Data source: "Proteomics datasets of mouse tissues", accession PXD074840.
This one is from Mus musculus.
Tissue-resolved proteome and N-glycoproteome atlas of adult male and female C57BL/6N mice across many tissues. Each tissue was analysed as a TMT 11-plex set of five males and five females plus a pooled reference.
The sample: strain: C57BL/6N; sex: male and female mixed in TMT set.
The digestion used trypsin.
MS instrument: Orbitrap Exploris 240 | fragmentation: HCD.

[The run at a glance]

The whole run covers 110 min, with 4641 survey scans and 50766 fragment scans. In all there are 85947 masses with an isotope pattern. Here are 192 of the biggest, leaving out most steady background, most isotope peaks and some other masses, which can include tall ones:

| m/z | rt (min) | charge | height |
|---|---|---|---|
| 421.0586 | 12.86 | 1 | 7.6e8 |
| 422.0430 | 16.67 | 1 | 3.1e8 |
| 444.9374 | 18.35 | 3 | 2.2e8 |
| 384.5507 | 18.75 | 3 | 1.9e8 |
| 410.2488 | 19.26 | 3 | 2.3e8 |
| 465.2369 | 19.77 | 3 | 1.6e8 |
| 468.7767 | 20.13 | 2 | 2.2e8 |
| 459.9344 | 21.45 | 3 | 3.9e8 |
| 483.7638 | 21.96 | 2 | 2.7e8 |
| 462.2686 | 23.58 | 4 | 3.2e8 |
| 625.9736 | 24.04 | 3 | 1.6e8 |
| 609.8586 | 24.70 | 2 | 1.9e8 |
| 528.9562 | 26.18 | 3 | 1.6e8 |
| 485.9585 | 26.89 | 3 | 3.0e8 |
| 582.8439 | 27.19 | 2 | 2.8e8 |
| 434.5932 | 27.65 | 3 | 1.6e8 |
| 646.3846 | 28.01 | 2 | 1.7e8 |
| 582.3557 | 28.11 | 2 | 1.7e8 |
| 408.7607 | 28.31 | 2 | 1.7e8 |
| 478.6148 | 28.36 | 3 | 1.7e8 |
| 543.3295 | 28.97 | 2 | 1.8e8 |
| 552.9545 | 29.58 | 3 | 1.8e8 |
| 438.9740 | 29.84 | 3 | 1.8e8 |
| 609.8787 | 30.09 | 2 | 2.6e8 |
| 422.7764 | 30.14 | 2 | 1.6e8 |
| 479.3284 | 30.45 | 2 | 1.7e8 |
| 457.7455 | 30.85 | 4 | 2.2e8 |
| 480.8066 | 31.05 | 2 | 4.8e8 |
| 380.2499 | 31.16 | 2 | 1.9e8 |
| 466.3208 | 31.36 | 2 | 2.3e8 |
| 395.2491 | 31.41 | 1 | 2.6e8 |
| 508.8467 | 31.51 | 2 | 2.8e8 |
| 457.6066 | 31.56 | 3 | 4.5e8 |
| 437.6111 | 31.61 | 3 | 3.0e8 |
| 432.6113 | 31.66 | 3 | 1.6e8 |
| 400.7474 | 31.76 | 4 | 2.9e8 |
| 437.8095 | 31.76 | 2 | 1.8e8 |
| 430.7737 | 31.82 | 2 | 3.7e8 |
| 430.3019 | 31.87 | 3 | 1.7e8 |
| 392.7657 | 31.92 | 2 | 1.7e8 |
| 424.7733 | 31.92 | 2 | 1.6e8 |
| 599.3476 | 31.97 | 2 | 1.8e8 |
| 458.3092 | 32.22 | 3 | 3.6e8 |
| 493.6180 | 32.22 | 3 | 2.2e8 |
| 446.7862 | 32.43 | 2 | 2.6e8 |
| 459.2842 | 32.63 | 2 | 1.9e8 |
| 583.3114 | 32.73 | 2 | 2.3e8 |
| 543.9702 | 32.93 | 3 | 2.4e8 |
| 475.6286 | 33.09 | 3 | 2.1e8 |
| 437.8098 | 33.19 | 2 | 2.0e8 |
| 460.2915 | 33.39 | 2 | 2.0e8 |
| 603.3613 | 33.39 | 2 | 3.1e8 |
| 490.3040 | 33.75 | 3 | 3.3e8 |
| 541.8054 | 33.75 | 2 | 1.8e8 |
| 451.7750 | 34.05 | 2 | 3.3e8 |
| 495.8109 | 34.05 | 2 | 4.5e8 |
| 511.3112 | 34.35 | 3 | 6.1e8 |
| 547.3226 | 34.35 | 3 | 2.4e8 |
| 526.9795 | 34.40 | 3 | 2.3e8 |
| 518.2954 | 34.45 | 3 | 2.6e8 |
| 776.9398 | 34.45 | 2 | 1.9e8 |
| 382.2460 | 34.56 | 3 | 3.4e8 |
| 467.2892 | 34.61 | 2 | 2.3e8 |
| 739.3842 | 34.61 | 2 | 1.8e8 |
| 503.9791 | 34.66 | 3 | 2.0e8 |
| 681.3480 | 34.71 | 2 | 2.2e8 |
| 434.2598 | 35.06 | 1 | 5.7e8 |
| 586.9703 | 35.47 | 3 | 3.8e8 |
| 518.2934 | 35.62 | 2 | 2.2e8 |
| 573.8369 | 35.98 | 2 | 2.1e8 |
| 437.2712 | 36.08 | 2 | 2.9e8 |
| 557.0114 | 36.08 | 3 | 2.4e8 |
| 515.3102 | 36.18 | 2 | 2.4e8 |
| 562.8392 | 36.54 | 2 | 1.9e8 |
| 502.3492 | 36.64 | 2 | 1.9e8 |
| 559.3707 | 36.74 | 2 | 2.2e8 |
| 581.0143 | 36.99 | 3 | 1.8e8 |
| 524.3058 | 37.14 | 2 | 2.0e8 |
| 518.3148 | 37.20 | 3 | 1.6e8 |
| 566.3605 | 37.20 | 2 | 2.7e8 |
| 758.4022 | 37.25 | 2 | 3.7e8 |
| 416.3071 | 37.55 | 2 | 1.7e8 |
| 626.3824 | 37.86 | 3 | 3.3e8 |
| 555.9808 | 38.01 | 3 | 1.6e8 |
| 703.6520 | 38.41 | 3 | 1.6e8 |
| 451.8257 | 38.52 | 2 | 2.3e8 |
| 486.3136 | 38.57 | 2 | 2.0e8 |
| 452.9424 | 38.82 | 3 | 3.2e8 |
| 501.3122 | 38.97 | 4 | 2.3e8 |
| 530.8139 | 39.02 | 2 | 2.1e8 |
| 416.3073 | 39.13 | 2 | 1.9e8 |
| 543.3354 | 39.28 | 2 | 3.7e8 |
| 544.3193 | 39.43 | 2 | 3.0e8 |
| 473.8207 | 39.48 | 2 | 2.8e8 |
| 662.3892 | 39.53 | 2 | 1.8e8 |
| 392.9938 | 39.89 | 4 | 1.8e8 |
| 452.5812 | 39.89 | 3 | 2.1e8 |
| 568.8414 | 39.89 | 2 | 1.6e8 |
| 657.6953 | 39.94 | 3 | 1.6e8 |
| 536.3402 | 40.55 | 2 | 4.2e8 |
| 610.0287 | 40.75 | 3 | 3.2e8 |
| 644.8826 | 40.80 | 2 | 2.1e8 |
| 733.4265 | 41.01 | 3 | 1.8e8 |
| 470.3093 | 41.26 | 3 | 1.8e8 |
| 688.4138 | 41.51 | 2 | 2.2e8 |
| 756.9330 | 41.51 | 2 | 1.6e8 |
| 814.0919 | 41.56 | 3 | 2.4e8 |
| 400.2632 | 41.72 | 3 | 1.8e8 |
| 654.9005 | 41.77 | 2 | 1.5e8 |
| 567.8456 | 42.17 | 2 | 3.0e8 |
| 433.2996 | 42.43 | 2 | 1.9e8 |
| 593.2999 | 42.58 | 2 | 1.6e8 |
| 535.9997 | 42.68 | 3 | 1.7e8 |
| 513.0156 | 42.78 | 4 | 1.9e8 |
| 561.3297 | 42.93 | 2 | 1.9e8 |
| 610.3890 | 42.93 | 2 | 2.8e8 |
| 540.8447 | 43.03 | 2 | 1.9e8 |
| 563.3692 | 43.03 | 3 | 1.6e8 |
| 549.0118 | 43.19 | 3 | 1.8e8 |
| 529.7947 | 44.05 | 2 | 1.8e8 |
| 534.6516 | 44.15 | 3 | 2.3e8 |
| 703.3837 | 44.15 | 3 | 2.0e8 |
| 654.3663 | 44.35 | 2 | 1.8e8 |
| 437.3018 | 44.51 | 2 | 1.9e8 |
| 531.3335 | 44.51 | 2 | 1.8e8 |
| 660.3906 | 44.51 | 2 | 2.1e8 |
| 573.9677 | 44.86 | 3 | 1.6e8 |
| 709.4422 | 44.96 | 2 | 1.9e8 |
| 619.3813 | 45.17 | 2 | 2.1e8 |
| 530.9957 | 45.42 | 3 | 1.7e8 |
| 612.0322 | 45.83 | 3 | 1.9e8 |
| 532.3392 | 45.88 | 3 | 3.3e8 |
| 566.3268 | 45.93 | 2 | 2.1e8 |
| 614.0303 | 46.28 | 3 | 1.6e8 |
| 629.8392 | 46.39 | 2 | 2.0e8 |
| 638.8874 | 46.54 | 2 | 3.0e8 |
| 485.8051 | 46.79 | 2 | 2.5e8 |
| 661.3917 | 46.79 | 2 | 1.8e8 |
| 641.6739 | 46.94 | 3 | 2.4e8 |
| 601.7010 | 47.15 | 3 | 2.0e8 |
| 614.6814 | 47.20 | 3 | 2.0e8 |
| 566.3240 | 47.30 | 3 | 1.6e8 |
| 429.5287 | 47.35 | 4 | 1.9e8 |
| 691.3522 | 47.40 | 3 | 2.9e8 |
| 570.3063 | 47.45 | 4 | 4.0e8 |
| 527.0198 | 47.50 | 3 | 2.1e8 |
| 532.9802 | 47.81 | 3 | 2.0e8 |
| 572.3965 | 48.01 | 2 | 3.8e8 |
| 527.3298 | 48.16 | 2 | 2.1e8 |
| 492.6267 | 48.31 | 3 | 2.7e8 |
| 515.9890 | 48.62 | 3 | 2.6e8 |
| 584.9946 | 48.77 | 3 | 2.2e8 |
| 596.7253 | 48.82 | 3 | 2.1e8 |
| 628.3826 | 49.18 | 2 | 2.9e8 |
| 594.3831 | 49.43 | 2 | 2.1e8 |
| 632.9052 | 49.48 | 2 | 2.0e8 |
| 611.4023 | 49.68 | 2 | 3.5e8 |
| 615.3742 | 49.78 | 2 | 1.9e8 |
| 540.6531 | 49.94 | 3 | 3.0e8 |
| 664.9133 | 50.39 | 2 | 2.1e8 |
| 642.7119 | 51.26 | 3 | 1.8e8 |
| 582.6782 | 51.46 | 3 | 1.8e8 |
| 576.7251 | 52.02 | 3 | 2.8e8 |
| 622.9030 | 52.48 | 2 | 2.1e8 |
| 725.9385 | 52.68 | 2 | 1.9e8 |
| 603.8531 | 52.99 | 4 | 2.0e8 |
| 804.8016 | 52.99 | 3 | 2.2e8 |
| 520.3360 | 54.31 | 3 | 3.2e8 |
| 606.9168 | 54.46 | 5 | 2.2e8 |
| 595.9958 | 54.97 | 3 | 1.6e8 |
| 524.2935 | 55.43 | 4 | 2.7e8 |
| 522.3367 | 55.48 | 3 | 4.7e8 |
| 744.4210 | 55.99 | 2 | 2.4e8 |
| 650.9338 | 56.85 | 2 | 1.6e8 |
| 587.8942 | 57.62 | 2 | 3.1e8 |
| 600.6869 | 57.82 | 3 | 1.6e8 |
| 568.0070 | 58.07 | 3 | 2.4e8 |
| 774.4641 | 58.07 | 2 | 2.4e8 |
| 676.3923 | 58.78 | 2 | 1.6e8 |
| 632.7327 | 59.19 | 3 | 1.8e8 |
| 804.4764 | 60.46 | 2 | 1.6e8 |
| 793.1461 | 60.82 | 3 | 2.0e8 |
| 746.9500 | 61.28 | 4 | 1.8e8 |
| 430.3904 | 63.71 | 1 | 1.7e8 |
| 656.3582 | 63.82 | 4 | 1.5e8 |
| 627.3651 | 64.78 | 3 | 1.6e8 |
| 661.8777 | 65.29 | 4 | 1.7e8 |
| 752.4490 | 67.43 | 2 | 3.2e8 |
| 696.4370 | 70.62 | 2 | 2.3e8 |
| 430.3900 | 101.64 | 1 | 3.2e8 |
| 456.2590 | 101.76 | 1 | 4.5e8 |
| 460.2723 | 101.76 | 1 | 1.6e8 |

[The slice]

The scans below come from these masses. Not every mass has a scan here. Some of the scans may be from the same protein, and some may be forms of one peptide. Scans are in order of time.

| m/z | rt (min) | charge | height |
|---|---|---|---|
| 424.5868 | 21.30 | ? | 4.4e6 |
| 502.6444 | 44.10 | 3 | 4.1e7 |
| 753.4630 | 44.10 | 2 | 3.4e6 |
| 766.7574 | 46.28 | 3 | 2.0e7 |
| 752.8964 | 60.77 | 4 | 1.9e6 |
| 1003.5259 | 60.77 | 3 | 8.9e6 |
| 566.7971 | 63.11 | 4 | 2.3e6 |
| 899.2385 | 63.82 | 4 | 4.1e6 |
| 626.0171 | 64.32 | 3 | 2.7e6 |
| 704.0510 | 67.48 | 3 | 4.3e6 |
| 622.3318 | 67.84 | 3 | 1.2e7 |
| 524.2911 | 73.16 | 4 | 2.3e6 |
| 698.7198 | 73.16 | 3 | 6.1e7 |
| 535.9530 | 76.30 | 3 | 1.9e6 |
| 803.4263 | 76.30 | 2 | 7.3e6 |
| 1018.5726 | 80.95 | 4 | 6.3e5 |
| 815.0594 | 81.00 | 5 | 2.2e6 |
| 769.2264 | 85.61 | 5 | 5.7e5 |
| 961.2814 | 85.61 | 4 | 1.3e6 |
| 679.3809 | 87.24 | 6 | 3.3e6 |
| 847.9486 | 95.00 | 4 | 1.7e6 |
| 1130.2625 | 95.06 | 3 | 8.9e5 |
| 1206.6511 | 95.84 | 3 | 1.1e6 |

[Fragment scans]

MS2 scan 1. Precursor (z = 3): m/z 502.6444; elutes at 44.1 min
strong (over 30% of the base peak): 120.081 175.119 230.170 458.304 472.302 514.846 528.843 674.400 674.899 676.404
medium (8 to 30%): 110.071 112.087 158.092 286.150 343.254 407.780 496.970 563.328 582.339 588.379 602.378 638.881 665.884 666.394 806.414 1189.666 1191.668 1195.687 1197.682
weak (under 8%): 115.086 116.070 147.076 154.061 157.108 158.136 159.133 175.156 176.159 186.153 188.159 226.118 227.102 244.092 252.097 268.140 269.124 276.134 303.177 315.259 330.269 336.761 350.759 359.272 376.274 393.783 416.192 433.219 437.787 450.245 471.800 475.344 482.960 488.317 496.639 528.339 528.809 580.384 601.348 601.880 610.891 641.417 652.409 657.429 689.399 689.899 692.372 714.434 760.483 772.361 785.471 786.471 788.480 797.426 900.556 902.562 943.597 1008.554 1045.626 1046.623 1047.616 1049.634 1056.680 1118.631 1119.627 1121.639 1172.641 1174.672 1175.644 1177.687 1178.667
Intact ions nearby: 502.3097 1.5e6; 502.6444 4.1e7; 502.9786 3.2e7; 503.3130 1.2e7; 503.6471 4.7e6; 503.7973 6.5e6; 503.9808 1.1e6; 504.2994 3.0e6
Peaks accounted for: 175.119 -> y1, 303.177 -> y2, 450.245 -> y3, 563.328 -> y4, 692.372 -> y5, 806.414 -> y6, 582.339 -> y7^2, 343.254 -> b1, 350.759 -> b2^2, 407.780 -> b3^2, 943.597 -> b4, 472.302 -> b4^2, 1056.680 -> b5, 528.843 -> b5^2, 602.378 -> b6^2, 157.108 -> y1-H2O, 158.092 -> y1-NH3, 286.150 -> y2-NH3, 433.219 -> y3-NH3, 315.259 -> a1, 496.639 -> prec-H2O^3, 496.970 -> prec-NH3^3, 601.348 -> internal K[TMT6plex]NE, 714.434 -> internal K[TMT6plex]NEL, 112.087 -> imm R-NH3, 120.081 -> imm F, 230.170 -> tag ion
Best hit: [TMT6plex]-LK[TMT6plex]NELFQR, probability 99%
From: Hydroxyacyl-coenzyme A dehydrogenase, mitochondrial (Hadh, Q61425)

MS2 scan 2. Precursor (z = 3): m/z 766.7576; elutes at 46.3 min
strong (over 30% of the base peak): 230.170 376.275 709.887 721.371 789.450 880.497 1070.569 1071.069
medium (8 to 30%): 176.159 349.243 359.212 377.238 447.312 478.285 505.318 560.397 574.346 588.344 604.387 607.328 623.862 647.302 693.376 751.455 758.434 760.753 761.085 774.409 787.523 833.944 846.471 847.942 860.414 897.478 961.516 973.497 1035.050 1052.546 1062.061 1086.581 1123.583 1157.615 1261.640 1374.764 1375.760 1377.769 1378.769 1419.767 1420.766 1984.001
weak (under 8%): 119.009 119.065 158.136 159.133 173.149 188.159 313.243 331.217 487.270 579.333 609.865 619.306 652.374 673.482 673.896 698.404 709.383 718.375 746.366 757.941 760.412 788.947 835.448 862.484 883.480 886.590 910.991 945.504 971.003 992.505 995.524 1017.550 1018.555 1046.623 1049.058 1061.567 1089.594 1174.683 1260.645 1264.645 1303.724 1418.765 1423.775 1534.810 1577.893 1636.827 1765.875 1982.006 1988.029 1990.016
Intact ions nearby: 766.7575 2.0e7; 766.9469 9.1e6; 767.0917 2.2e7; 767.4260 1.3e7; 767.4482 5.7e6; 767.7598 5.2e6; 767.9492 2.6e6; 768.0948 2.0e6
Peaks accounted for: 376.275 -> y1, 505.318 -> y2, 604.387 -> y3, 751.455 -> y4, 880.497 -> y5, 995.524 -> y6, 1052.546 -> y7, 1123.583 -> y8, 1577.893 -> y10, 789.450 -> y10^2, 846.471 -> y11^2, 910.991 -> y12^2, 961.516 -> y13^2, 377.238 -> b1, 478.285 -> b2, 607.328 -> b3, 721.371 -> b4, 588.344 -> b6^2, 623.862 -> b7^2, 652.374 -> b8^2, 1418.765 -> b9, 709.887 -> b9^2, 774.409 -> b10^2, 847.942 -> b11^2, 897.478 -> b12^2, 862.484 -> y5-H2O, 349.243 -> a1, 579.333 -> a3, 693.376 -> a4, 760.753 -> prec-H2O^3, 761.085 -> prec-NH3^3, 698.404 -> internal ENPK[TMT6plex], 230.170 -> tag ion
Best hit: [TMT6plex]-FTENPK[TMT6plex]AGDEFVEK[TMT6plex], probability 99%
From: Hydroxyacyl-coenzyme A dehydrogenase, mitochondrial (Hadh, Q61425)
Probable second peptide in the scan: [TMT6plex]-EQC[Carbamidomethyl]VNLLAK[TMT6plex] (2+, m/z 766.95): 447.312 -> y2, 487.270 -> b2, 560.397 -> y3, 647.302 -> b3, 673.482 -> y4, 746.366 -> b4, 787.523 -> y5, 860.414 -> b5, 886.590 -> y6, 973.497 -> b6, 1046.623 -> y7, 1086.581 -> b7, 1157.615 -> b8, 1174.683 -> y8

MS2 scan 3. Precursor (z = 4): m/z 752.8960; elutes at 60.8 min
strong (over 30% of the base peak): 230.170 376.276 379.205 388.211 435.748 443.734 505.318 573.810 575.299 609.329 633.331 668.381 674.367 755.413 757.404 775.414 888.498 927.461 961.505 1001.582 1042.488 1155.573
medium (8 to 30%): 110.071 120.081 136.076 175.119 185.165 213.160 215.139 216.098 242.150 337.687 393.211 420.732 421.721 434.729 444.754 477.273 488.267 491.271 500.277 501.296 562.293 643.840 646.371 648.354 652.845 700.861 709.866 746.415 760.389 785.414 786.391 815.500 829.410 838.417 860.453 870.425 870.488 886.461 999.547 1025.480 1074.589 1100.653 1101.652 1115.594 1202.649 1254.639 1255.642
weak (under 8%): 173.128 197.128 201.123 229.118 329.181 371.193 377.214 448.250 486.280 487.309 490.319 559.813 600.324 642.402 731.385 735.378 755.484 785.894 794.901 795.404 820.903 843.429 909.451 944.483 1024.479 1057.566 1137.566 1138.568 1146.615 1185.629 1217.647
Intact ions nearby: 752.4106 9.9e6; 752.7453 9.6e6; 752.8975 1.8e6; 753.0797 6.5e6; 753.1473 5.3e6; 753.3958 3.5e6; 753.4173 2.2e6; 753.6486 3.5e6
Peaks accounted for: 175.119 -> y1, 377.214 -> y3, 448.250 -> y4, 562.293 -> y5, 633.331 -> y6, 746.415 -> y7, 860.453 -> y8, 961.505 -> y9, 1074.589 -> y10, 1202.649 -> y11, 648.354 -> b4, 785.414 -> b5, 393.211 -> b5^2, 886.461 -> b6, 443.734 -> b6^2, 999.547 -> b7, 500.277 -> b7^2, 1146.615 -> b8, 573.810 -> b8^2, 1217.647 -> b9, 609.329 -> b9^2, 652.845 -> b10^2, 709.866 -> b11^2, 760.389 -> b12^2, 843.429 -> y8-NH3, 944.483 -> y9-NH3, 1057.566 -> y10-NH3, 1185.629 -> y11-NH3, 434.729 -> b6-H2O^2, 491.271 -> b7-H2O^2, 600.324 -> b9-H2O^2, 643.840 -> b10-H2O^2, 700.861 -> b11-H2O^2, 794.901 -> b13-H2O^2, 838.417 -> b14-H2O^2, 329.181 -> internal SLQ, 110.071 -> imm H, 120.081 -> imm F, 230.170 -> tag ion, 795.404 -> b13-H2O^2 M+1
Best hit: [TMT6plex]-FAAEHTIFASNTSSLQITNIANATTR, probability 99%
From: Hydroxyacyl-coenzyme A dehydrogenase, mitochondrial (Hadh, Q61425)

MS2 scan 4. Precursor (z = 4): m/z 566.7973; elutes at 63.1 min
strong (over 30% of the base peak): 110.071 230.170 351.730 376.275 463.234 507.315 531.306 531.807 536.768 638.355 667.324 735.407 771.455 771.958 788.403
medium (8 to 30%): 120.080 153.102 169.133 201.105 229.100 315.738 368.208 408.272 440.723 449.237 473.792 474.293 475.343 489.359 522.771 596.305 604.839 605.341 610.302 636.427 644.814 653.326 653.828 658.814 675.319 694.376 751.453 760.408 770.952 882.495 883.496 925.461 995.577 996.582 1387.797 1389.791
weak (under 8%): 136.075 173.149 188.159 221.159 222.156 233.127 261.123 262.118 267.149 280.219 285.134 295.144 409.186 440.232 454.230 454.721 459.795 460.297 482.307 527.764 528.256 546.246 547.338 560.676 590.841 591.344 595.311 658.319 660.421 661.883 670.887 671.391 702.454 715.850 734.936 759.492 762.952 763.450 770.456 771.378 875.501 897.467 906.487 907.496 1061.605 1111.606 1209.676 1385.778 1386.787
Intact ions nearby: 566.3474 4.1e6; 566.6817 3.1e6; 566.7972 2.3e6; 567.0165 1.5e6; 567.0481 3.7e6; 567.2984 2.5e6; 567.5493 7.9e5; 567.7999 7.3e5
Peaks accounted for: 376.275 -> y1, 507.315 -> y2, 638.355 -> y3, 735.407 -> y4, 368.208 -> y4^2, 675.319 -> b6, 788.403 -> b7, 925.461 -> b8, 463.234 -> b8^2, 536.768 -> b9^2, 610.302 -> b10^2, 667.324 -> b11^2, 715.850 -> b12^2, 771.378 -> b7-NH3, 454.230 -> b8-H2O^2, 454.721 -> b8-NH3^2, 527.764 -> b9-H2O^2, 528.256 -> b9-NH3^2, 658.319 -> b11-H2O^2, 658.814 -> b11-NH3^2, 760.408 -> a7, 897.467 -> a8, 201.105 -> internal PM-CO, 229.100 -> internal PM, 262.118 -> internal FN, 267.149 -> internal FF-CO, 285.134 -> internal HF, 295.144 -> internal FF, 409.186 -> internal FFN, 546.246 -> internal HFFN, 110.071 -> imm H, 120.080 -> imm F, 230.170 -> tag ion
Best hit: QDRFAGLHFFNPVPMMK[TMT6plex], probability 99%
From: Hydroxyacyl-coenzyme A dehydrogenase, mitochondrial (Hadh, Q61425)

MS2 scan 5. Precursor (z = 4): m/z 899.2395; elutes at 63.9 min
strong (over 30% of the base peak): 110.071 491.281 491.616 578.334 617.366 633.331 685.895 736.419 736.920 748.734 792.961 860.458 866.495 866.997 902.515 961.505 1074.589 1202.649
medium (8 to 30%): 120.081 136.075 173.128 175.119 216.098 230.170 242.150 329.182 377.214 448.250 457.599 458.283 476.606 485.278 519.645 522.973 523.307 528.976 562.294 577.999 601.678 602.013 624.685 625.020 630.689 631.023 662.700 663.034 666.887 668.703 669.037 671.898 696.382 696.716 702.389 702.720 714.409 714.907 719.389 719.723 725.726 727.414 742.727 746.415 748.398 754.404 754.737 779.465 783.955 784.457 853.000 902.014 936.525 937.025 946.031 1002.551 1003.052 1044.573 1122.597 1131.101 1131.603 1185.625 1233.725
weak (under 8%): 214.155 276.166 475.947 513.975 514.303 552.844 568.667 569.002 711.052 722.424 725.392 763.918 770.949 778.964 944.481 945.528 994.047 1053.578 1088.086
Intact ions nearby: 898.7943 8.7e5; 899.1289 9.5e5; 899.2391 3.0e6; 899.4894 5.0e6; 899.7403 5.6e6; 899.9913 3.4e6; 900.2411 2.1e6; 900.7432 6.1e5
Compared with scan 3, the neutral mass is about 585.37 Da heavier. The peaks in common include that scan's y4, y5, y6, y7, y8, y9, y10 and y11. Shifted by that mass, divided by the ion's charge: scan 3's b4 to 1233.725 (b7 here), b5^2 to 685.895 (b8^2 here), b6^2 to 736.419 (b9^2 here), b7^2 to 792.961 (b10^2 here), b8^2 to 866.495 (b11^2 here).
Peaks accounted for: 175.119 -> y1, 276.166 -> y2, 377.214 -> y3, 448.250 -> y4, 562.294 -> y5, 633.331 -> y6, 746.415 -> y7, 860.458 -> y8, 961.505 -> y9, 1074.589 -> y10, 1202.649 -> y11, 458.283 -> b2, 552.844 -> b6^2, 1233.725 -> b7, 617.366 -> b7^2, 685.895 -> b8^2, 457.599 -> b8^3, 736.419 -> b9^2, 491.281 -> b9^3, 792.961 -> b10^2, 528.976 -> b10^3, 866.495 -> b11^2, 577.999 -> b11^3, 902.014 -> b12^2, 601.678 -> b12^3, 945.528 -> b13^2, 630.689 -> b13^3, 1002.551 -> b14^2, 668.703 -> b14^3, 702.389 -> b15^3, 944.481 -> y9-NH3, 1185.625 -> y11-NH3, 727.414 -> b9-H2O^2, 783.955 -> b10-H2O^2, 936.525 -> b13-H2O^2, 1088.086 -> b16-NH3^2, 1131.101 -> b17-H2O^2, 1131.603 -> b17-NH3^2, 214.155 -> internal LQ-CO, 216.098 -> internal NT, 242.150 -> internal LQ, 329.182 -> internal SLQ, 110.071 -> imm H, 120.081 -> imm F, 230.170 -> tag ion, 491.616 -> b9^3 M+1, 578.334 -> b11^3 M+1, 602.013 -> b12^3 M+1, 631.023 -> b13^3 M+1, 669.037 -> b14^3 M+1, 702.720 -> b15^3 M+1, 736.920 -> b9^2 M+1, 784.457 -> b10-H2O^2 M+1, 866.997 -> b11^2 M+1, 902.515 -> b12^2 M+1, 937.025 -> b13-H2O^2 M+1, 946.031 -> b13^2 M+1, 1003.052 -> b14^2 M+1
Best hit: [TMT6plex]-LDK[TMT6plex]FAAEHTIFASNTSSLQITNIANATTR, probability 99%
From: Hydroxyacyl-coenzyme A dehydrogenase, mitochondrial (Hadh, Q61425)

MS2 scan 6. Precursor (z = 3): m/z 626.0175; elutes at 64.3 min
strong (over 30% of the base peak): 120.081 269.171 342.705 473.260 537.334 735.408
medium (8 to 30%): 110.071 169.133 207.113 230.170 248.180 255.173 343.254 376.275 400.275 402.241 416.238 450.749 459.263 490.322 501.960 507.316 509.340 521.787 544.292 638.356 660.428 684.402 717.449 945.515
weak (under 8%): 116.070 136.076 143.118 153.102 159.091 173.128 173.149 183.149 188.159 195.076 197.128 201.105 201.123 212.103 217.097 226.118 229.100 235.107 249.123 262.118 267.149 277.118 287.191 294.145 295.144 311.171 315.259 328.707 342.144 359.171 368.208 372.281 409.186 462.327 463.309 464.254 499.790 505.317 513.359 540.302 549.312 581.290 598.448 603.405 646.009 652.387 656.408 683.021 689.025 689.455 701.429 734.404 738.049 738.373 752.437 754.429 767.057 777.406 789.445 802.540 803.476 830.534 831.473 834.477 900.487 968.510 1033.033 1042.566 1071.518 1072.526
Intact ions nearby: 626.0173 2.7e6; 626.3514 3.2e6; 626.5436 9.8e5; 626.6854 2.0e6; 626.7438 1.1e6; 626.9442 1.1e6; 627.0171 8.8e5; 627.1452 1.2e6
Against scan 4, the neutral mass is about 388.13 Da lighter. The peaks in common include scan 4's y1, y2, y3, y4 and y4^2. Moved by the same mass, divided by the ion's charge: that scan's b6 to 287.191 (b1 here), b7 to 400.275 (b2 here), b8 to 537.334 (b3 here), b8^2 to 269.171 (b3^2 here), b9^2 to 342.705 (b4^2 here).
Peaks accounted for: 376.275 -> y1, 507.316 -> y2, 638.356 -> y3, 735.408 -> y4, 368.208 -> y4^2, 834.477 -> y5, 287.191 -> b1, 400.275 -> b2, 537.334 -> b3, 269.171 -> b3^2, 684.402 -> b4, 342.705 -> b4^2, 831.473 -> b5, 416.238 -> b5^2, 945.515 -> b6, 473.260 -> b6^2, 1042.566 -> b7, 521.787 -> b7^2, 311.171 -> y3-NH3^2, 464.254 -> b6-H2O^2, 372.281 -> a2, 509.340 -> a3, 656.408 -> a4, 803.476 -> a5, 169.133 -> internal PV-CO, 197.128 -> internal PV, 201.105 -> internal PM-CO, 212.103 -> internal NP, 229.100 -> internal PM, 262.118 -> internal FN, 267.149 -> internal FF-CO, 295.144 -> internal FF, 359.171 -> internal FNP, 409.186 -> internal FFN, 110.071 -> imm H, 120.081 -> imm F, 230.170 -> tag ion
Best hit: [TMT6plex]-GLHFFNPVPMMK[TMT6plex], probability 99%
From: Hydroxyacyl-coenzyme A dehydrogenase, mitochondrial (Hadh, Q61425)

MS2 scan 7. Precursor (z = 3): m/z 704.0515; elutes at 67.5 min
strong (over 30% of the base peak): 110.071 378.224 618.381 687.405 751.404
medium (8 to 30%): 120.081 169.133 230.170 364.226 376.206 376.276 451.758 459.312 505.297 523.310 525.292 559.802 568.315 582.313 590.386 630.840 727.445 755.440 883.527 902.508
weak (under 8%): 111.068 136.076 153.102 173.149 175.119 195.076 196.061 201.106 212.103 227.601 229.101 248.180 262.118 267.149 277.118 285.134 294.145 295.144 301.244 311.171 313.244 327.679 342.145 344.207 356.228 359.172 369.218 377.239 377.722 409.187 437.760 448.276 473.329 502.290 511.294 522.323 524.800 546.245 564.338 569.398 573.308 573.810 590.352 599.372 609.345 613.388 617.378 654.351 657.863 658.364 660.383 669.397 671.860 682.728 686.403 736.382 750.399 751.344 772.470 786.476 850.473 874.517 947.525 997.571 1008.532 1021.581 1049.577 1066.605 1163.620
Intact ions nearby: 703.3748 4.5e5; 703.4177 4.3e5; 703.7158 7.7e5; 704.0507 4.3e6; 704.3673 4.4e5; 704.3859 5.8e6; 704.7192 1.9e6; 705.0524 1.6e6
Peaks accounted for: 376.276 -> y1, 523.310 -> y2, 654.351 -> y3, 327.679 -> y3^2, 751.404 -> y4, 376.206 -> y4^2, 850.473 -> y5, 947.525 -> y6, 377.239 -> b1, 448.276 -> b2, 505.297 -> b3, 618.381 -> b4, 755.440 -> b5, 378.224 -> b5^2, 902.508 -> b6, 451.758 -> b6^2, 1049.577 -> b7, 525.292 -> b7^2, 1163.620 -> b8, 582.313 -> b8^2, 630.840 -> b9^2, 459.312 -> y2-CH4SO, 590.352 -> y3-CH4SO, 687.405 -> y4-CH4SO, 344.207 -> y4-CH4SO^2, 786.476 -> y5-CH4SO, 883.527 -> y6-CH4SO, 997.571 -> y7-CH4SO, 369.218 -> b5-H2O^2, 573.308 -> b8-H2O^2, 671.860 -> b10-NH3^2, 590.386 -> a4, 727.445 -> a5, 874.517 -> a6, 1021.581 -> a7, 201.106 -> internal PM-CO, 212.103 -> internal NP, 229.101 -> internal PM, 262.118 -> internal FN, 267.149 -> internal FF-CO, 285.134 -> internal HF, 295.144 -> internal FF, 311.171 -> internal NPV, 359.172 -> internal FNP, 409.187 -> internal FFN, 546.245 -> internal HFFN, 110.071 -> imm H, 120.081 -> imm F, 230.170 -> tag ion
Best hit: [TMT6plex]-FAGLHFFNPVPMM[Oxidation]K[TMT6plex], probability 95%
From: Hydroxyacyl-coenzyme A dehydrogenase, mitochondrial (Hadh, Q61425)

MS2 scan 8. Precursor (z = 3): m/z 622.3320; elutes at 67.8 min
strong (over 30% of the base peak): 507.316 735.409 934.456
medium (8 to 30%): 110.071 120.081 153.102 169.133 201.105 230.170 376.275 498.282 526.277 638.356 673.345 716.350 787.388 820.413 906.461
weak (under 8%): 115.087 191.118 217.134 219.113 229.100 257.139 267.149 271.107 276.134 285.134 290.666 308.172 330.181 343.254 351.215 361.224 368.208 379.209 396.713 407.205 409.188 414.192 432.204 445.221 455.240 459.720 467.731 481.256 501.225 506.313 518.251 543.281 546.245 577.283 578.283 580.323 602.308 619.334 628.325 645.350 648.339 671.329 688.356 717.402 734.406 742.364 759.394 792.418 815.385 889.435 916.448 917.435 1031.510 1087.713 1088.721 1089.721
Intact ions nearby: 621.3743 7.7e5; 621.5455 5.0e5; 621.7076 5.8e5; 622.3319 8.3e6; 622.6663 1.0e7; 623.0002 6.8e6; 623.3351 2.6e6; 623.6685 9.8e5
Against scan 6, the neutral mass is about 11.06 Da lighter. Recurring here: that scan's y1, y2, y3, y4 and y4^2. Shifted by that mass: scan 6's b1 to 276.134 (b3 here), b3 to 526.277 (b5 here), b4 to 673.345 (b6 here), b5 to 820.413 (b7 here), b6 to 934.456 (b8 here).
Peaks accounted for: 376.275 -> y1, 507.316 -> y2, 638.356 -> y3, 735.409 -> y4, 368.208 -> y4^2, 219.113 -> b2, 276.134 -> b3, 526.277 -> b5, 673.345 -> b6, 820.413 -> b7, 934.456 -> b8, 467.731 -> b8^2, 1031.510 -> b9, 717.402 -> y4-H2O, 916.448 -> b8-H2O, 917.435 -> b8-NH3, 671.329 -> b12-NH3^2, 191.118 -> a2, 498.282 -> a5, 645.350 -> a6, 792.418 -> a7, 906.461 -> a8, 201.105 -> internal PM-CO, 229.100 -> internal PM, 257.139 -> internal HF-CO, 285.134 -> internal HF, 308.172 -> internal GLH, 379.209 -> internal AGLH, 409.188 -> internal FFN, 432.204 -> internal HFF, 455.240 -> internal GLHF, 546.245 -> internal HFFN, 110.071 -> imm H, 120.081 -> imm F, 230.170 -> tag ion
Best hit: FAGLHFFNPVPMMK[TMT6plex], probability 99%
From: Hydroxyacyl-coenzyme A dehydrogenase, mitochondrial (Hadh, Q61425)

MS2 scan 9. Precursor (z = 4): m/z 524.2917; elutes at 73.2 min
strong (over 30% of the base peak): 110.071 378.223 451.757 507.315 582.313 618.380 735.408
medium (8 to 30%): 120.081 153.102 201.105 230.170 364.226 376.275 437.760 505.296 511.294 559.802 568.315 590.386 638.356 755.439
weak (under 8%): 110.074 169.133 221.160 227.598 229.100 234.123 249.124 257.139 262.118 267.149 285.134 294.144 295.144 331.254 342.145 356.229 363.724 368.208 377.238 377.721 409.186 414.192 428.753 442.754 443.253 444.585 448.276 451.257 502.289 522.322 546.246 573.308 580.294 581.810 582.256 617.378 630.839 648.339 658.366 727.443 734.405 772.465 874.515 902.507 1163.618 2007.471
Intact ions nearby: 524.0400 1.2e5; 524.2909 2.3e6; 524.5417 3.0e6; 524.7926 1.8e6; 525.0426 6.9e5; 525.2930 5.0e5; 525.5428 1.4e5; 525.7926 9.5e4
Against scan 8, the neutral mass is about 229.16 Da heavier. The peaks in common include scan 8's y1, y2, y3, y4 and y4^2. Shifted by that mass: scan 8's b2 to 448.276, b3 to 505.296, b5 to 755.439, b6 to 902.507, b8 to 1163.618.
Peaks accounted for: 376.275 -> y1, 507.315 -> y2, 638.356 -> y3, 735.408 -> y4, 368.208 -> y4^2, 573.308 -> y13^3, 377.238 -> b1, 448.276 -> b2, 505.296 -> b3, 618.380 -> b4, 755.439 -> b5, 378.223 -> b5^2, 902.507 -> b6, 451.757 -> b6^2, 1163.618 -> b8, 582.313 -> b8^2, 630.839 -> b9^2, 442.754 -> b6-H2O^2, 590.386 -> a4, 727.443 -> a5, 874.515 -> a6, 201.105 -> internal PM-CO, 229.100 -> internal PM, 234.123 -> internal FN-CO, 257.139 -> internal HF-CO, 262.118 -> internal FN, 267.149 -> internal FF-CO, 285.134 -> internal HF, 295.144 -> internal FF, 409.186 -> internal FFN, 546.246 -> internal HFFN, 110.071 -> imm H, 120.081 -> imm F, 230.170 -> tag ion, 443.253 -> b6-H2O^2 M+1
Best hit: [TMT6plex]-FAGLHFFNPVPMMK[TMT6plex], probability 99%
From: Hydroxyacyl-coenzyme A dehydrogenase, mitochondrial (Hadh, Q61425)

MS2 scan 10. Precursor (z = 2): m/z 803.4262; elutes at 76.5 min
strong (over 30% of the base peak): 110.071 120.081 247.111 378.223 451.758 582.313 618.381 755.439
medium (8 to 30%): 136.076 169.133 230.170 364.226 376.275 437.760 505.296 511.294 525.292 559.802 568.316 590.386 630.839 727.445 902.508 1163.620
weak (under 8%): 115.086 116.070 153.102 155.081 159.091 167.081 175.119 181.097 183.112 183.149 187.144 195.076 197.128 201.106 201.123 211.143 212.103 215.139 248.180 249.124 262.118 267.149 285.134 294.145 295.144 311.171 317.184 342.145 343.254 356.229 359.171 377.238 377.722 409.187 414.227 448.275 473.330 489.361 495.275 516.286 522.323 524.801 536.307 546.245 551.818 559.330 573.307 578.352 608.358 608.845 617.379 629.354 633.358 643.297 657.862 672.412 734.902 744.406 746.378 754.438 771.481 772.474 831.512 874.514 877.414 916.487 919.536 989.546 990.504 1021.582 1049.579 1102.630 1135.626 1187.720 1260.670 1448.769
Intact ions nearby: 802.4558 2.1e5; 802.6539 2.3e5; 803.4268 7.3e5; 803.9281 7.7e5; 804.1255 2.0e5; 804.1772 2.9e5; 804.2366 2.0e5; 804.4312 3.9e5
Relative to scan 9, this peptide measures about 488.30 Da lighter. The peaks in common include that scan's b3, b4, b5, b6, b6^2, b8, b8^2 and b9^2. Shifted by that mass: that scan's y4 to 247.111 (y2 here).
Peaks accounted for: 247.111 -> y2, 377.238 -> b1, 448.275 -> b2, 505.296 -> b3, 618.381 -> b4, 755.439 -> b5, 902.508 -> b6, 451.758 -> b6^2, 1049.579 -> b7, 525.292 -> b7^2, 1163.620 -> b8, 582.313 -> b8^2, 1260.670 -> b9, 630.839 -> b9^2, 516.286 -> b7-H2O^2, 573.307 -> b8-H2O^2, 590.386 -> a4, 727.445 -> a5, 874.514 -> a6, 1021.582 -> a7, 1135.626 -> a8, 169.133 -> internal PV-CO, 197.128 -> internal PV, 212.103 -> internal NP, 262.118 -> internal FN, 267.149 -> internal FF-CO, 285.134 -> internal HF, 295.144 -> internal FF, 311.171 -> internal NPV, 359.171 -> internal FNP, 409.187 -> internal FFN, 546.245 -> internal HFFN, 110.071 -> imm H, 120.081 -> imm F, 230.170 -> tag ion
Best hit: [TMT6plex]-FAGLHFFNPVPM, probability 99%
From: Hydroxyacyl-coenzyme A dehydrogenase, mitochondrial (Hadh, Q61425)

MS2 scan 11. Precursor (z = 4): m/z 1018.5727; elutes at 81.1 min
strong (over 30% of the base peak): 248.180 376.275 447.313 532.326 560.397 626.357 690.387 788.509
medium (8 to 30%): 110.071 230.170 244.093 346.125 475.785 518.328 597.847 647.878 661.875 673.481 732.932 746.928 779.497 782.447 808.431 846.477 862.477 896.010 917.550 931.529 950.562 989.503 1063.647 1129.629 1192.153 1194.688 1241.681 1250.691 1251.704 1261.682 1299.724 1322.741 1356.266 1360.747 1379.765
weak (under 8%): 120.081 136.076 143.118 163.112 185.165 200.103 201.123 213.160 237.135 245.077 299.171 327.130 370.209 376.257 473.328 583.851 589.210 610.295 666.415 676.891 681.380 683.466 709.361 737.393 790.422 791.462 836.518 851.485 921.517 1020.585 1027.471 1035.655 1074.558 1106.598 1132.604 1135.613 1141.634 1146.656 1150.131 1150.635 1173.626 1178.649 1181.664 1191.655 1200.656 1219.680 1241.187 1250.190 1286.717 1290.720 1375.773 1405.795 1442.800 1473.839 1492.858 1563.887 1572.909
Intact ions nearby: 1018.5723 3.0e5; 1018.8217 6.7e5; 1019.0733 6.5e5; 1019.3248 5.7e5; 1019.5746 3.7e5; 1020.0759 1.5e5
Peaks accounted for: 376.275 -> y1, 447.313 -> y2, 560.397 -> y3, 673.481 -> y4, 788.509 -> y5, 917.550 -> y6, 1146.656 -> y8, 1261.682 -> y9, 1360.747 -> y10, 1473.839 -> y11, 1572.909 -> y12, 666.415 -> b4, 779.497 -> b5, 836.518 -> b6, 950.562 -> b8, 475.785 -> b8^2, 1063.647 -> b9, 532.326 -> b9^2, 1194.688 -> b10, 597.847 -> b10^2, 1251.704 -> b11, 626.357 -> b11^2, 1322.741 -> b12, 661.875 -> b12^2, 1379.765 -> b13, 690.387 -> b13^2, 1492.858 -> b14, 746.928 -> b14^2, 1563.887 -> b15, 782.447 -> b15^2, 846.477 -> b16^2, 896.010 -> b17^2, 931.529 -> b18^2, 1150.131 -> b23^2, 1200.656 -> b24^2, 1250.190 -> b25^2, 1299.724 -> b26^2, 1356.266 -> b27^2, 1405.795 -> b28^2, 1129.629 -> y8-NH3, 1181.664 -> y21-H2O^2, 681.380 -> b13-H2O^2, 1191.655 -> b24-H2O^2, 1241.187 -> b25-H2O^2, 1241.681 -> b25-NH3^2, 1290.720 -> b26-H2O^2, 1035.655 -> a9, 185.165 -> internal VI-CO, 200.103 -> internal AQ, 201.123 -> internal VT, 213.160 -> internal VI, 244.093 -> internal DQ, 245.077 -> internal ED, 299.171 -> internal AQV, 346.125 -> internal TED, 370.209 -> internal GIAQ, 110.071 -> imm H, 230.170 -> tag ion, 1150.635 -> b23^2 M+1, 1192.153 -> b24-H2O^2 M+1
Best hit: [TMT6plex]-HVTVIGGGLMGAGIAQVAAATGHTVVLVDQTEDILAK[TMT6plex], probability 99%
From: Hydroxyacyl-coenzyme A dehydrogenase, mitochondrial (Hadh, Q61425)

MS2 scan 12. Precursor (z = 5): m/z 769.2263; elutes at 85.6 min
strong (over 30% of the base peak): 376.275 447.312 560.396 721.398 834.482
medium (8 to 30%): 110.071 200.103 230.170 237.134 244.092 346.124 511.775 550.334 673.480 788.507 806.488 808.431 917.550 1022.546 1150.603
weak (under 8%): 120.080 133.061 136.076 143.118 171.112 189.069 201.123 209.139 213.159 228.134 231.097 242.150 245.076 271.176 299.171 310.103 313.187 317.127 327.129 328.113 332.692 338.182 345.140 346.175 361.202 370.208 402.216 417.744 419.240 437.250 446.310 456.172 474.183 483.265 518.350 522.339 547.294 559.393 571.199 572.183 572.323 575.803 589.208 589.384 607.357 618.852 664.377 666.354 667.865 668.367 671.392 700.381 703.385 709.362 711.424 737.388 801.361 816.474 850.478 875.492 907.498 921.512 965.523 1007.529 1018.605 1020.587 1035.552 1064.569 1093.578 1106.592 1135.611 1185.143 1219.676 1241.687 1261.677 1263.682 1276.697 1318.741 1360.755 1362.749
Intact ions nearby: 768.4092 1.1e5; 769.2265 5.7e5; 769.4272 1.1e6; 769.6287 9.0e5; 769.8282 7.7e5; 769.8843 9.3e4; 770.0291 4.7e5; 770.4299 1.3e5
Relative to scan 11, the neutral mass is about 229.17 Da lighter. The peaks in common include that scan's y1, y2, y3, y4, y5, y6, y9 and y10. Shifted by that mass, divided by the ion's charge: scan 11's b4 to 437.250, b5 to 550.334, b6 to 607.357, b8 to 721.398, b8^2 to 361.202.
Peaks accounted for: 376.275 -> y1, 447.312 -> y2, 560.396 -> y3, 673.480 -> y4, 788.507 -> y5, 917.550 -> y6, 1018.605 -> y7, 1261.677 -> y9, 1360.755 -> y10, 237.134 -> b2, 338.182 -> b3, 437.250 -> b4, 550.334 -> b5, 607.357 -> b6, 664.377 -> b7, 332.692 -> b7^2, 721.398 -> b8, 361.202 -> b8^2, 834.482 -> b9, 417.744 -> b9^2, 965.523 -> b10, 483.265 -> b10^2, 1022.546 -> b11, 511.775 -> b11^2, 1093.578 -> b12, 547.294 -> b12^2, 1150.603 -> b13, 575.803 -> b13^2, 1263.682 -> b14, 667.865 -> b15^2, 1035.552 -> b23^2, 1135.611 -> b25^2, 1185.143 -> b26^2, 1241.687 -> b27^2, 419.240 -> b4-H2O, 703.385 -> b8-H2O, 816.474 -> b9-H2O, 808.431 -> b18-NH3^2, 209.139 -> a2, 522.339 -> a5, 806.488 -> a9, 143.118 -> internal IG-CO, 171.112 -> internal IG, 189.069 -> internal MG, 200.103 -> internal AQ, 201.123 -> internal VT, 213.159 -> internal VI, 228.134 -> internal QV, 231.097 -> internal TE, 242.150 -> internal AGI, 244.092 -> internal DQ, 245.076 -> internal ED, 299.171 -> internal AQV, 313.187 -> internal IAQ, 317.127 -> internal MGAG, 327.129 -> internal DQT-H2O, 328.113 -> internal TED-H2O, 345.140 -> internal DQT, 346.124 -> internal TED, 370.208 -> internal GIAQ, 474.183 -> internal DQTE, 110.071 -> imm H, 230.170 -> tag ion, 668.367 -> b15^2 M+1
Best hit: HVTVIGGGLMGAGIAQVAAATGHTVVLVDQTEDILAK[TMT6plex], probability 99%
From: Hydroxyacyl-coenzyme A dehydrogenase, mitochondrial (Hadh, Q61425)

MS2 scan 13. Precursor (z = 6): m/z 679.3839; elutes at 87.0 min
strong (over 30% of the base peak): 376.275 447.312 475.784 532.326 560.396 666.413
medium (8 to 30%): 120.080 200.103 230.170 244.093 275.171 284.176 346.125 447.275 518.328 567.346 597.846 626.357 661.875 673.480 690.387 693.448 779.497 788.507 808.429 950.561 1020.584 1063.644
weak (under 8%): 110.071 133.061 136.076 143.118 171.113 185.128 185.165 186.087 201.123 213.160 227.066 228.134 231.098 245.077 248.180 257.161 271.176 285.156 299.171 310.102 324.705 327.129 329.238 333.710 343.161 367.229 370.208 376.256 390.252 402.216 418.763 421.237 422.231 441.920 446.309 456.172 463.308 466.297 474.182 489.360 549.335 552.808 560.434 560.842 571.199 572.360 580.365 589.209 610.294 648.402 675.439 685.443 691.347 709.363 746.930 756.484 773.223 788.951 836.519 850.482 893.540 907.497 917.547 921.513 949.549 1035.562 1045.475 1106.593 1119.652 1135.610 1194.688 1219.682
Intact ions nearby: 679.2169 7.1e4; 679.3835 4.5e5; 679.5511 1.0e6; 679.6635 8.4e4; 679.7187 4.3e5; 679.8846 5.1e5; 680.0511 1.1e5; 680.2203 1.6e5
The same neutral mass as scan 11, in a different charge state, but 6 min later. Shared peaks include that scan's b13^2, b14^2, y1, y2, y3, y4, y5 and y6.
Peaks accounted for: 376.275 -> y1, 447.312 -> y2, 560.396 -> y3, 673.480 -> y4, 788.507 -> y5, 917.547 -> y6, 367.229 -> b1, 466.297 -> b2, 567.346 -> b3, 284.176 -> b3^2, 666.413 -> b4, 333.710 -> b4^2, 779.497 -> b5, 390.252 -> b5^2, 836.519 -> b6, 418.763 -> b6^2, 893.540 -> b7, 447.275 -> b7^2, 950.561 -> b8, 475.784 -> b8^2, 1063.644 -> b9, 532.326 -> b9^2, 1194.688 -> b10, 597.846 -> b10^2, 626.357 -> b11^2, 661.875 -> b12^2, 690.387 -> b13^2, 746.930 -> b14^2, 549.335 -> b3-H2O, 275.171 -> b3-H2O^2, 648.402 -> b4-H2O, 324.705 -> b4-H2O^2, 143.118 -> internal IG-CO, 171.113 -> internal IG, 185.128 -> internal IA, 185.165 -> internal VI-CO, 186.087 -> internal GAG, 200.103 -> internal AQ, 201.123 -> internal VT, 213.160 -> internal VI, 227.066 -> internal ED-H2O, 228.134 -> internal QV, 231.098 -> internal TE, 244.093 -> internal DQ, 245.077 -> internal ED, 285.156 -> internal IGGG, 299.171 -> internal AQV, 343.161 -> internal VDQ, 346.125 -> internal TED, 370.208 -> internal GIAQ, 474.182 -> internal DQTE, 110.071 -> imm H, 230.170 -> tag ion
Best hit: [TMT6plex]-HVTVIGGGLMGAGIAQVAAATGHTVVLVDQTEDILAK[TMT6plex], probability 99%
From: Hydroxyacyl-coenzyme A dehydrogenase, mitochondrial (Hadh, Q61425)

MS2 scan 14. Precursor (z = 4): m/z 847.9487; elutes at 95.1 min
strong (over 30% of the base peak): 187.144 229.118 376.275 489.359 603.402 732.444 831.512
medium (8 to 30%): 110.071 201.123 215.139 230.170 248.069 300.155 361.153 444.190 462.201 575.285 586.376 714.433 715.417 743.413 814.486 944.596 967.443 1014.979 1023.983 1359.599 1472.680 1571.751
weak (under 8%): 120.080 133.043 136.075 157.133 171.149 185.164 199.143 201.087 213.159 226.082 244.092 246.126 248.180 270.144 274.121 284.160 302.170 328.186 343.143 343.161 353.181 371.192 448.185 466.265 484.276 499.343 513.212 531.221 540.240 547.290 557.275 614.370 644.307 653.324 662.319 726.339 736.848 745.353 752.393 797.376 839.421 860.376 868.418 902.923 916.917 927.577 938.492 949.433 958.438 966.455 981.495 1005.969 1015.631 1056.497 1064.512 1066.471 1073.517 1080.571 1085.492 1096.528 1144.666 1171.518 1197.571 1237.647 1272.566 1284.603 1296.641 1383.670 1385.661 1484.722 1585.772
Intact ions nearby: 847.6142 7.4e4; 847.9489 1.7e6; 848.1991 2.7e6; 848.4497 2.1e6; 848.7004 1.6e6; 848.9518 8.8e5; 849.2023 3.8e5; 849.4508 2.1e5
Peaks accounted for: 376.275 -> y1, 489.359 -> y2, 603.402 -> y3, 732.444 -> y4, 831.512 -> y5, 944.596 -> y6, 1015.631 -> y7, 1144.666 -> y8, 215.139 -> b2, 302.170 -> b3, 462.201 -> b4, 575.285 -> b5, 662.319 -> b6, 1066.471 -> b10, 967.443 -> b19^2, 1023.983 -> b20^2, 1073.517 -> b21^2, 586.376 -> y3-NH3, 714.433 -> y4-H2O, 715.417 -> y4-NH3, 814.486 -> y5-NH3, 927.577 -> y6-NH3, 284.160 -> b3-H2O, 444.190 -> b4-H2O, 557.275 -> b5-H2O, 644.307 -> b6-H2O, 745.353 -> b7-H2O, 958.438 -> b19-H2O^2, 1014.979 -> b20-H2O^2, 1064.512 -> b21-H2O^2, 187.144 -> a2, 547.290 -> a5, 171.149 -> internal VV-CO, 185.164 -> internal LV-CO, 199.143 -> internal VV, 201.087 -> internal EA, 201.123 -> internal LS, 213.159 -> internal LV, 226.082 -> internal EN-H2O, 229.118 -> internal DL, 244.092 -> internal EN, 246.126 -> internal C[Carbamidomethyl]L-CO, 248.069 -> internal SC[Carbamidomethyl], 274.121 -> internal C[Carbamidomethyl]L, 300.155 -> internal VEA, 328.186 -> internal DLV, 343.143 -> internal LSC[Carbamidomethyl]-H2O, 343.161 -> internal VEN, 361.153 -> internal LSC[Carbamidomethyl], 448.185 -> internal SC[Carbamidomethyl]LS, 110.071 -> imm H, 133.043 -> imm C(cam), 230.170 -> tag ion
Best hit: TLSC[Carbamidomethyl]LSTSTDAASVVHSTDLVVEAIVENLK[TMT6plex], probability 99%
From: Hydroxyacyl-coenzyme A dehydrogenase, mitochondrial (Hadh, Q61425)

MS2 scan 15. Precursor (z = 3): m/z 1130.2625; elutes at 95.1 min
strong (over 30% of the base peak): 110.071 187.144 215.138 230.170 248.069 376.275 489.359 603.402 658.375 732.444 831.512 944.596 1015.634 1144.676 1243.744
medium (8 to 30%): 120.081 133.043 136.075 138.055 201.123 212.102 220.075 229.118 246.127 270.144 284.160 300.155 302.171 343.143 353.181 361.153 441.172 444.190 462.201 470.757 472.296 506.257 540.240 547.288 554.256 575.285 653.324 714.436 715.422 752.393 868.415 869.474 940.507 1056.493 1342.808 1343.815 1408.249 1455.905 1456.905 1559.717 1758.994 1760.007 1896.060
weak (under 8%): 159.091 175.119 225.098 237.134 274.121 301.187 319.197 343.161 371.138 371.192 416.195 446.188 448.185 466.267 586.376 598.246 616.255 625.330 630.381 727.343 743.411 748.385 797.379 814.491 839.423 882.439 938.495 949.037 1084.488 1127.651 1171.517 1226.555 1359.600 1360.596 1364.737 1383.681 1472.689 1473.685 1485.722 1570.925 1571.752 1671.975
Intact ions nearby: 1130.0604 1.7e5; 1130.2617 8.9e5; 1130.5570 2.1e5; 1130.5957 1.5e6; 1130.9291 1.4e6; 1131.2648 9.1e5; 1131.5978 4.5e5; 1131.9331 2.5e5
Same neutral mass as scan 14, in a different charge state and at about the same time. Shared peaks include scan 14's y1, y2, y3, y4, y5, y6, y7 and y8.
Peaks accounted for: 376.275 -> y1, 489.359 -> y2, 603.402 -> y3, 732.444 -> y4, 831.512 -> y5, 944.596 -> y6, 1015.634 -> y7, 1144.676 -> y8, 1243.744 -> y9, 1342.808 -> y10, 1455.905 -> y11, 1570.925 -> y12, 1671.975 -> y13, 1758.994 -> y14, 1896.060 -> y15, 215.138 -> b2, 302.171 -> b3, 462.201 -> b4, 575.285 -> b5, 586.376 -> y3-NH3, 714.436 -> y4-H2O, 715.422 -> y4-NH3, 814.491 -> y5-NH3, 1127.651 -> y8-NH3, 284.160 -> b3-H2O, 444.190 -> b4-H2O, 187.144 -> a2, 547.288 -> a5, 201.123 -> internal LS, 220.075 -> internal SC[Carbamidomethyl]-CO, 225.098 -> internal HS, 229.118 -> internal DL, 237.134 -> internal VH, 246.127 -> internal C[Carbamidomethyl]L-CO, 248.069 -> internal SC[Carbamidomethyl], 274.121 -> internal C[Carbamidomethyl]L, 300.155 -> internal VEA, 343.143 -> internal LSC[Carbamidomethyl]-H2O, 343.161 -> internal VEN, 361.153 -> internal LSC[Carbamidomethyl], 441.172 -> internal HSTD, 448.185 -> internal SC[Carbamidomethyl]LS, 110.071 -> imm H, 133.043 -> imm C(cam), 230.170 -> tag ion, 1343.815 -> y10 M+1, 1456.905 -> y11 M+1, 1760.007 -> y14 M+1
Best hit: TLSC[Carbamidomethyl]LSTSTDAASVVHSTDLVVEAIVENLK[TMT6plex], probability 99%
From: Hydroxyacyl-coenzyme A dehydrogenase, mitochondrial (Hadh, Q61425)

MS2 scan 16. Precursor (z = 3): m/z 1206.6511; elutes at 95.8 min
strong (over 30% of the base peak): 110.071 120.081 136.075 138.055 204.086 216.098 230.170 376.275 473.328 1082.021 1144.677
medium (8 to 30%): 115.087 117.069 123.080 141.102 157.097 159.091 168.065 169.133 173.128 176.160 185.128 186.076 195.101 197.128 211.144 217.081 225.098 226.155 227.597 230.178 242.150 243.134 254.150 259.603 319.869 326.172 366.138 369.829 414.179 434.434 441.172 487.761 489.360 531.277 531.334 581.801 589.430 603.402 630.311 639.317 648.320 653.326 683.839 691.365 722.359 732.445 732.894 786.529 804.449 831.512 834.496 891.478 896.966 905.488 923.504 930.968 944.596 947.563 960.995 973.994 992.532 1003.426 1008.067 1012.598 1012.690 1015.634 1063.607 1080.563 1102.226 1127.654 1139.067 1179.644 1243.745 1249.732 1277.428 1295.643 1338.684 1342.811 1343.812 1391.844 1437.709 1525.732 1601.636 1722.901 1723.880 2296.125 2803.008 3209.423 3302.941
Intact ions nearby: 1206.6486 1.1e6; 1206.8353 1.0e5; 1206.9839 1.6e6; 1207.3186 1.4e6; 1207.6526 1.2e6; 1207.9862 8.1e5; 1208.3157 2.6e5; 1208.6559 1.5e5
Against scan 14, the neutral mass is about 229.17 Da heavier. Shared peaks include scan 14's y1, y2, y3, y4, y5, y6, y7 and y8. Moved by the same mass: that scan's b3 to 531.334, b4 to 691.365, b5 to 804.449, b6 to 891.478, b10 to 1295.643.
Peaks accounted for: 376.275 -> y1, 489.360 -> y2, 603.402 -> y3, 732.445 -> y4, 831.512 -> y5, 944.596 -> y6, 1015.634 -> y7, 1144.677 -> y8, 1243.745 -> y9, 1342.811 -> y10, 531.334 -> b3, 691.365 -> b4, 804.449 -> b5, 891.478 -> b6, 992.532 -> b7, 1295.643 -> b10, 1437.709 -> b12, 973.994 -> b17^2, 1082.021 -> b19^2, 1127.654 -> y8-NH3, 441.172 -> internal HSTD, 110.071 -> imm H, 230.170 -> tag ion, 1343.812 -> y10 M+1
Best hit: [TMT6plex]-TLSC[Carbamidomethyl]LSTSTDAASVVHSTDLVVEAIVENLK[TMT6plex], probability 99%
From: Hydroxyacyl-coenzyme A dehydrogenase, mitochondrial (Hadh, Q61425)

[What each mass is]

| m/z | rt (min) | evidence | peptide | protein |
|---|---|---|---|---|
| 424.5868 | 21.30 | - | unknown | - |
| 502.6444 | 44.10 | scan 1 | [TMT6plex]-LK[TMT6plex]NELFQR | Hadh |
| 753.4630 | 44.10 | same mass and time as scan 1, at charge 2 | [TMT6plex]-LK[TMT6plex]NELFQR | Hadh |
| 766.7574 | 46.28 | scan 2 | [TMT6plex]-FTENPK[TMT6plex]AGDEFVEK[TMT6plex] | Hadh |
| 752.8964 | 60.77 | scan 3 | [TMT6plex]-FAAEHTIFASNTSSLQITNIANATTR | Hadh |
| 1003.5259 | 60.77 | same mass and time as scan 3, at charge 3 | [TMT6plex]-FAAEHTIFASNTSSLQITNIANATTR | Hadh |
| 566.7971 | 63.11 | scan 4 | QDRFAGLHFFNPVPMMK[TMT6plex] | Hadh |
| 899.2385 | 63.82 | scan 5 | [TMT6plex]-LDK[TMT6plex]FAAEHTIFASNTSSLQITNIANATTR | Hadh |
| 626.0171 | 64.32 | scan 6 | [TMT6plex]-GLHFFNPVPMMK[TMT6plex] | Hadh |
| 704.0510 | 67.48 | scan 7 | [TMT6plex]-FAGLHFFNPVPMM[Oxidation]K[TMT6plex] | Hadh |
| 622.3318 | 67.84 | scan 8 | FAGLHFFNPVPMMK[TMT6plex] | Hadh |
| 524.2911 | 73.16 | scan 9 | [TMT6plex]-FAGLHFFNPVPMMK[TMT6plex] | Hadh |
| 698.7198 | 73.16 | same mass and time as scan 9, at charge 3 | [TMT6plex]-FAGLHFFNPVPMMK[TMT6plex] | Hadh |
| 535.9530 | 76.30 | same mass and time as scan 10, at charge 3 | [TMT6plex]-FAGLHFFNPVPM | Hadh |
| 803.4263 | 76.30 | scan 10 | [TMT6plex]-FAGLHFFNPVPM | Hadh |
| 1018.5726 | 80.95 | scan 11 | [TMT6plex]-HVTVIGGGLMGAGIAQVAAATGHTVVLVDQTEDILAK[TMT6plex] | Hadh |
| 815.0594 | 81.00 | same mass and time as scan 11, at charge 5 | [TMT6plex]-HVTVIGGGLMGAGIAQVAAATGHTVVLVDQTEDILAK[TMT6plex] | Hadh |
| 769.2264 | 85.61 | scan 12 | HVTVIGGGLMGAGIAQVAAATGHTVVLVDQTEDILAK[TMT6plex] | Hadh |
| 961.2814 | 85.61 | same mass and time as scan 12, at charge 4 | HVTVIGGGLMGAGIAQVAAATGHTVVLVDQTEDILAK[TMT6plex] | Hadh |
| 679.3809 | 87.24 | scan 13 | [TMT6plex]-HVTVIGGGLMGAGIAQVAAATGHTVVLVDQTEDILAK[TMT6plex] | Hadh |
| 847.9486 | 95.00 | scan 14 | TLSC[Carbamidomethyl]LSTSTDAASVVHSTDLVVEAIVENLK[TMT6plex] | Hadh |
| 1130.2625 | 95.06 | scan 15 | TLSC[Carbamidomethyl]LSTSTDAASVVHSTDLVVEAIVENLK[TMT6plex] | Hadh |
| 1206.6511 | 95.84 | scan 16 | [TMT6plex]-TLSC[Carbamidomethyl]LSTSTDAASVVHSTDLVVEAIVENLK[TMT6plex] | Hadh |

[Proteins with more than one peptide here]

- Scans 1, 2, 3, 4, 5, 6, 7, 8, 9, 10, 11, 12, 13, 14, 15 and 16: 10 peptides of Hydroxyacyl-coenzyme A dehydrogenase, mitochondrial (Hadh, Q61425). These scans cover residues 29-65 and 82-179 of its 314 residues.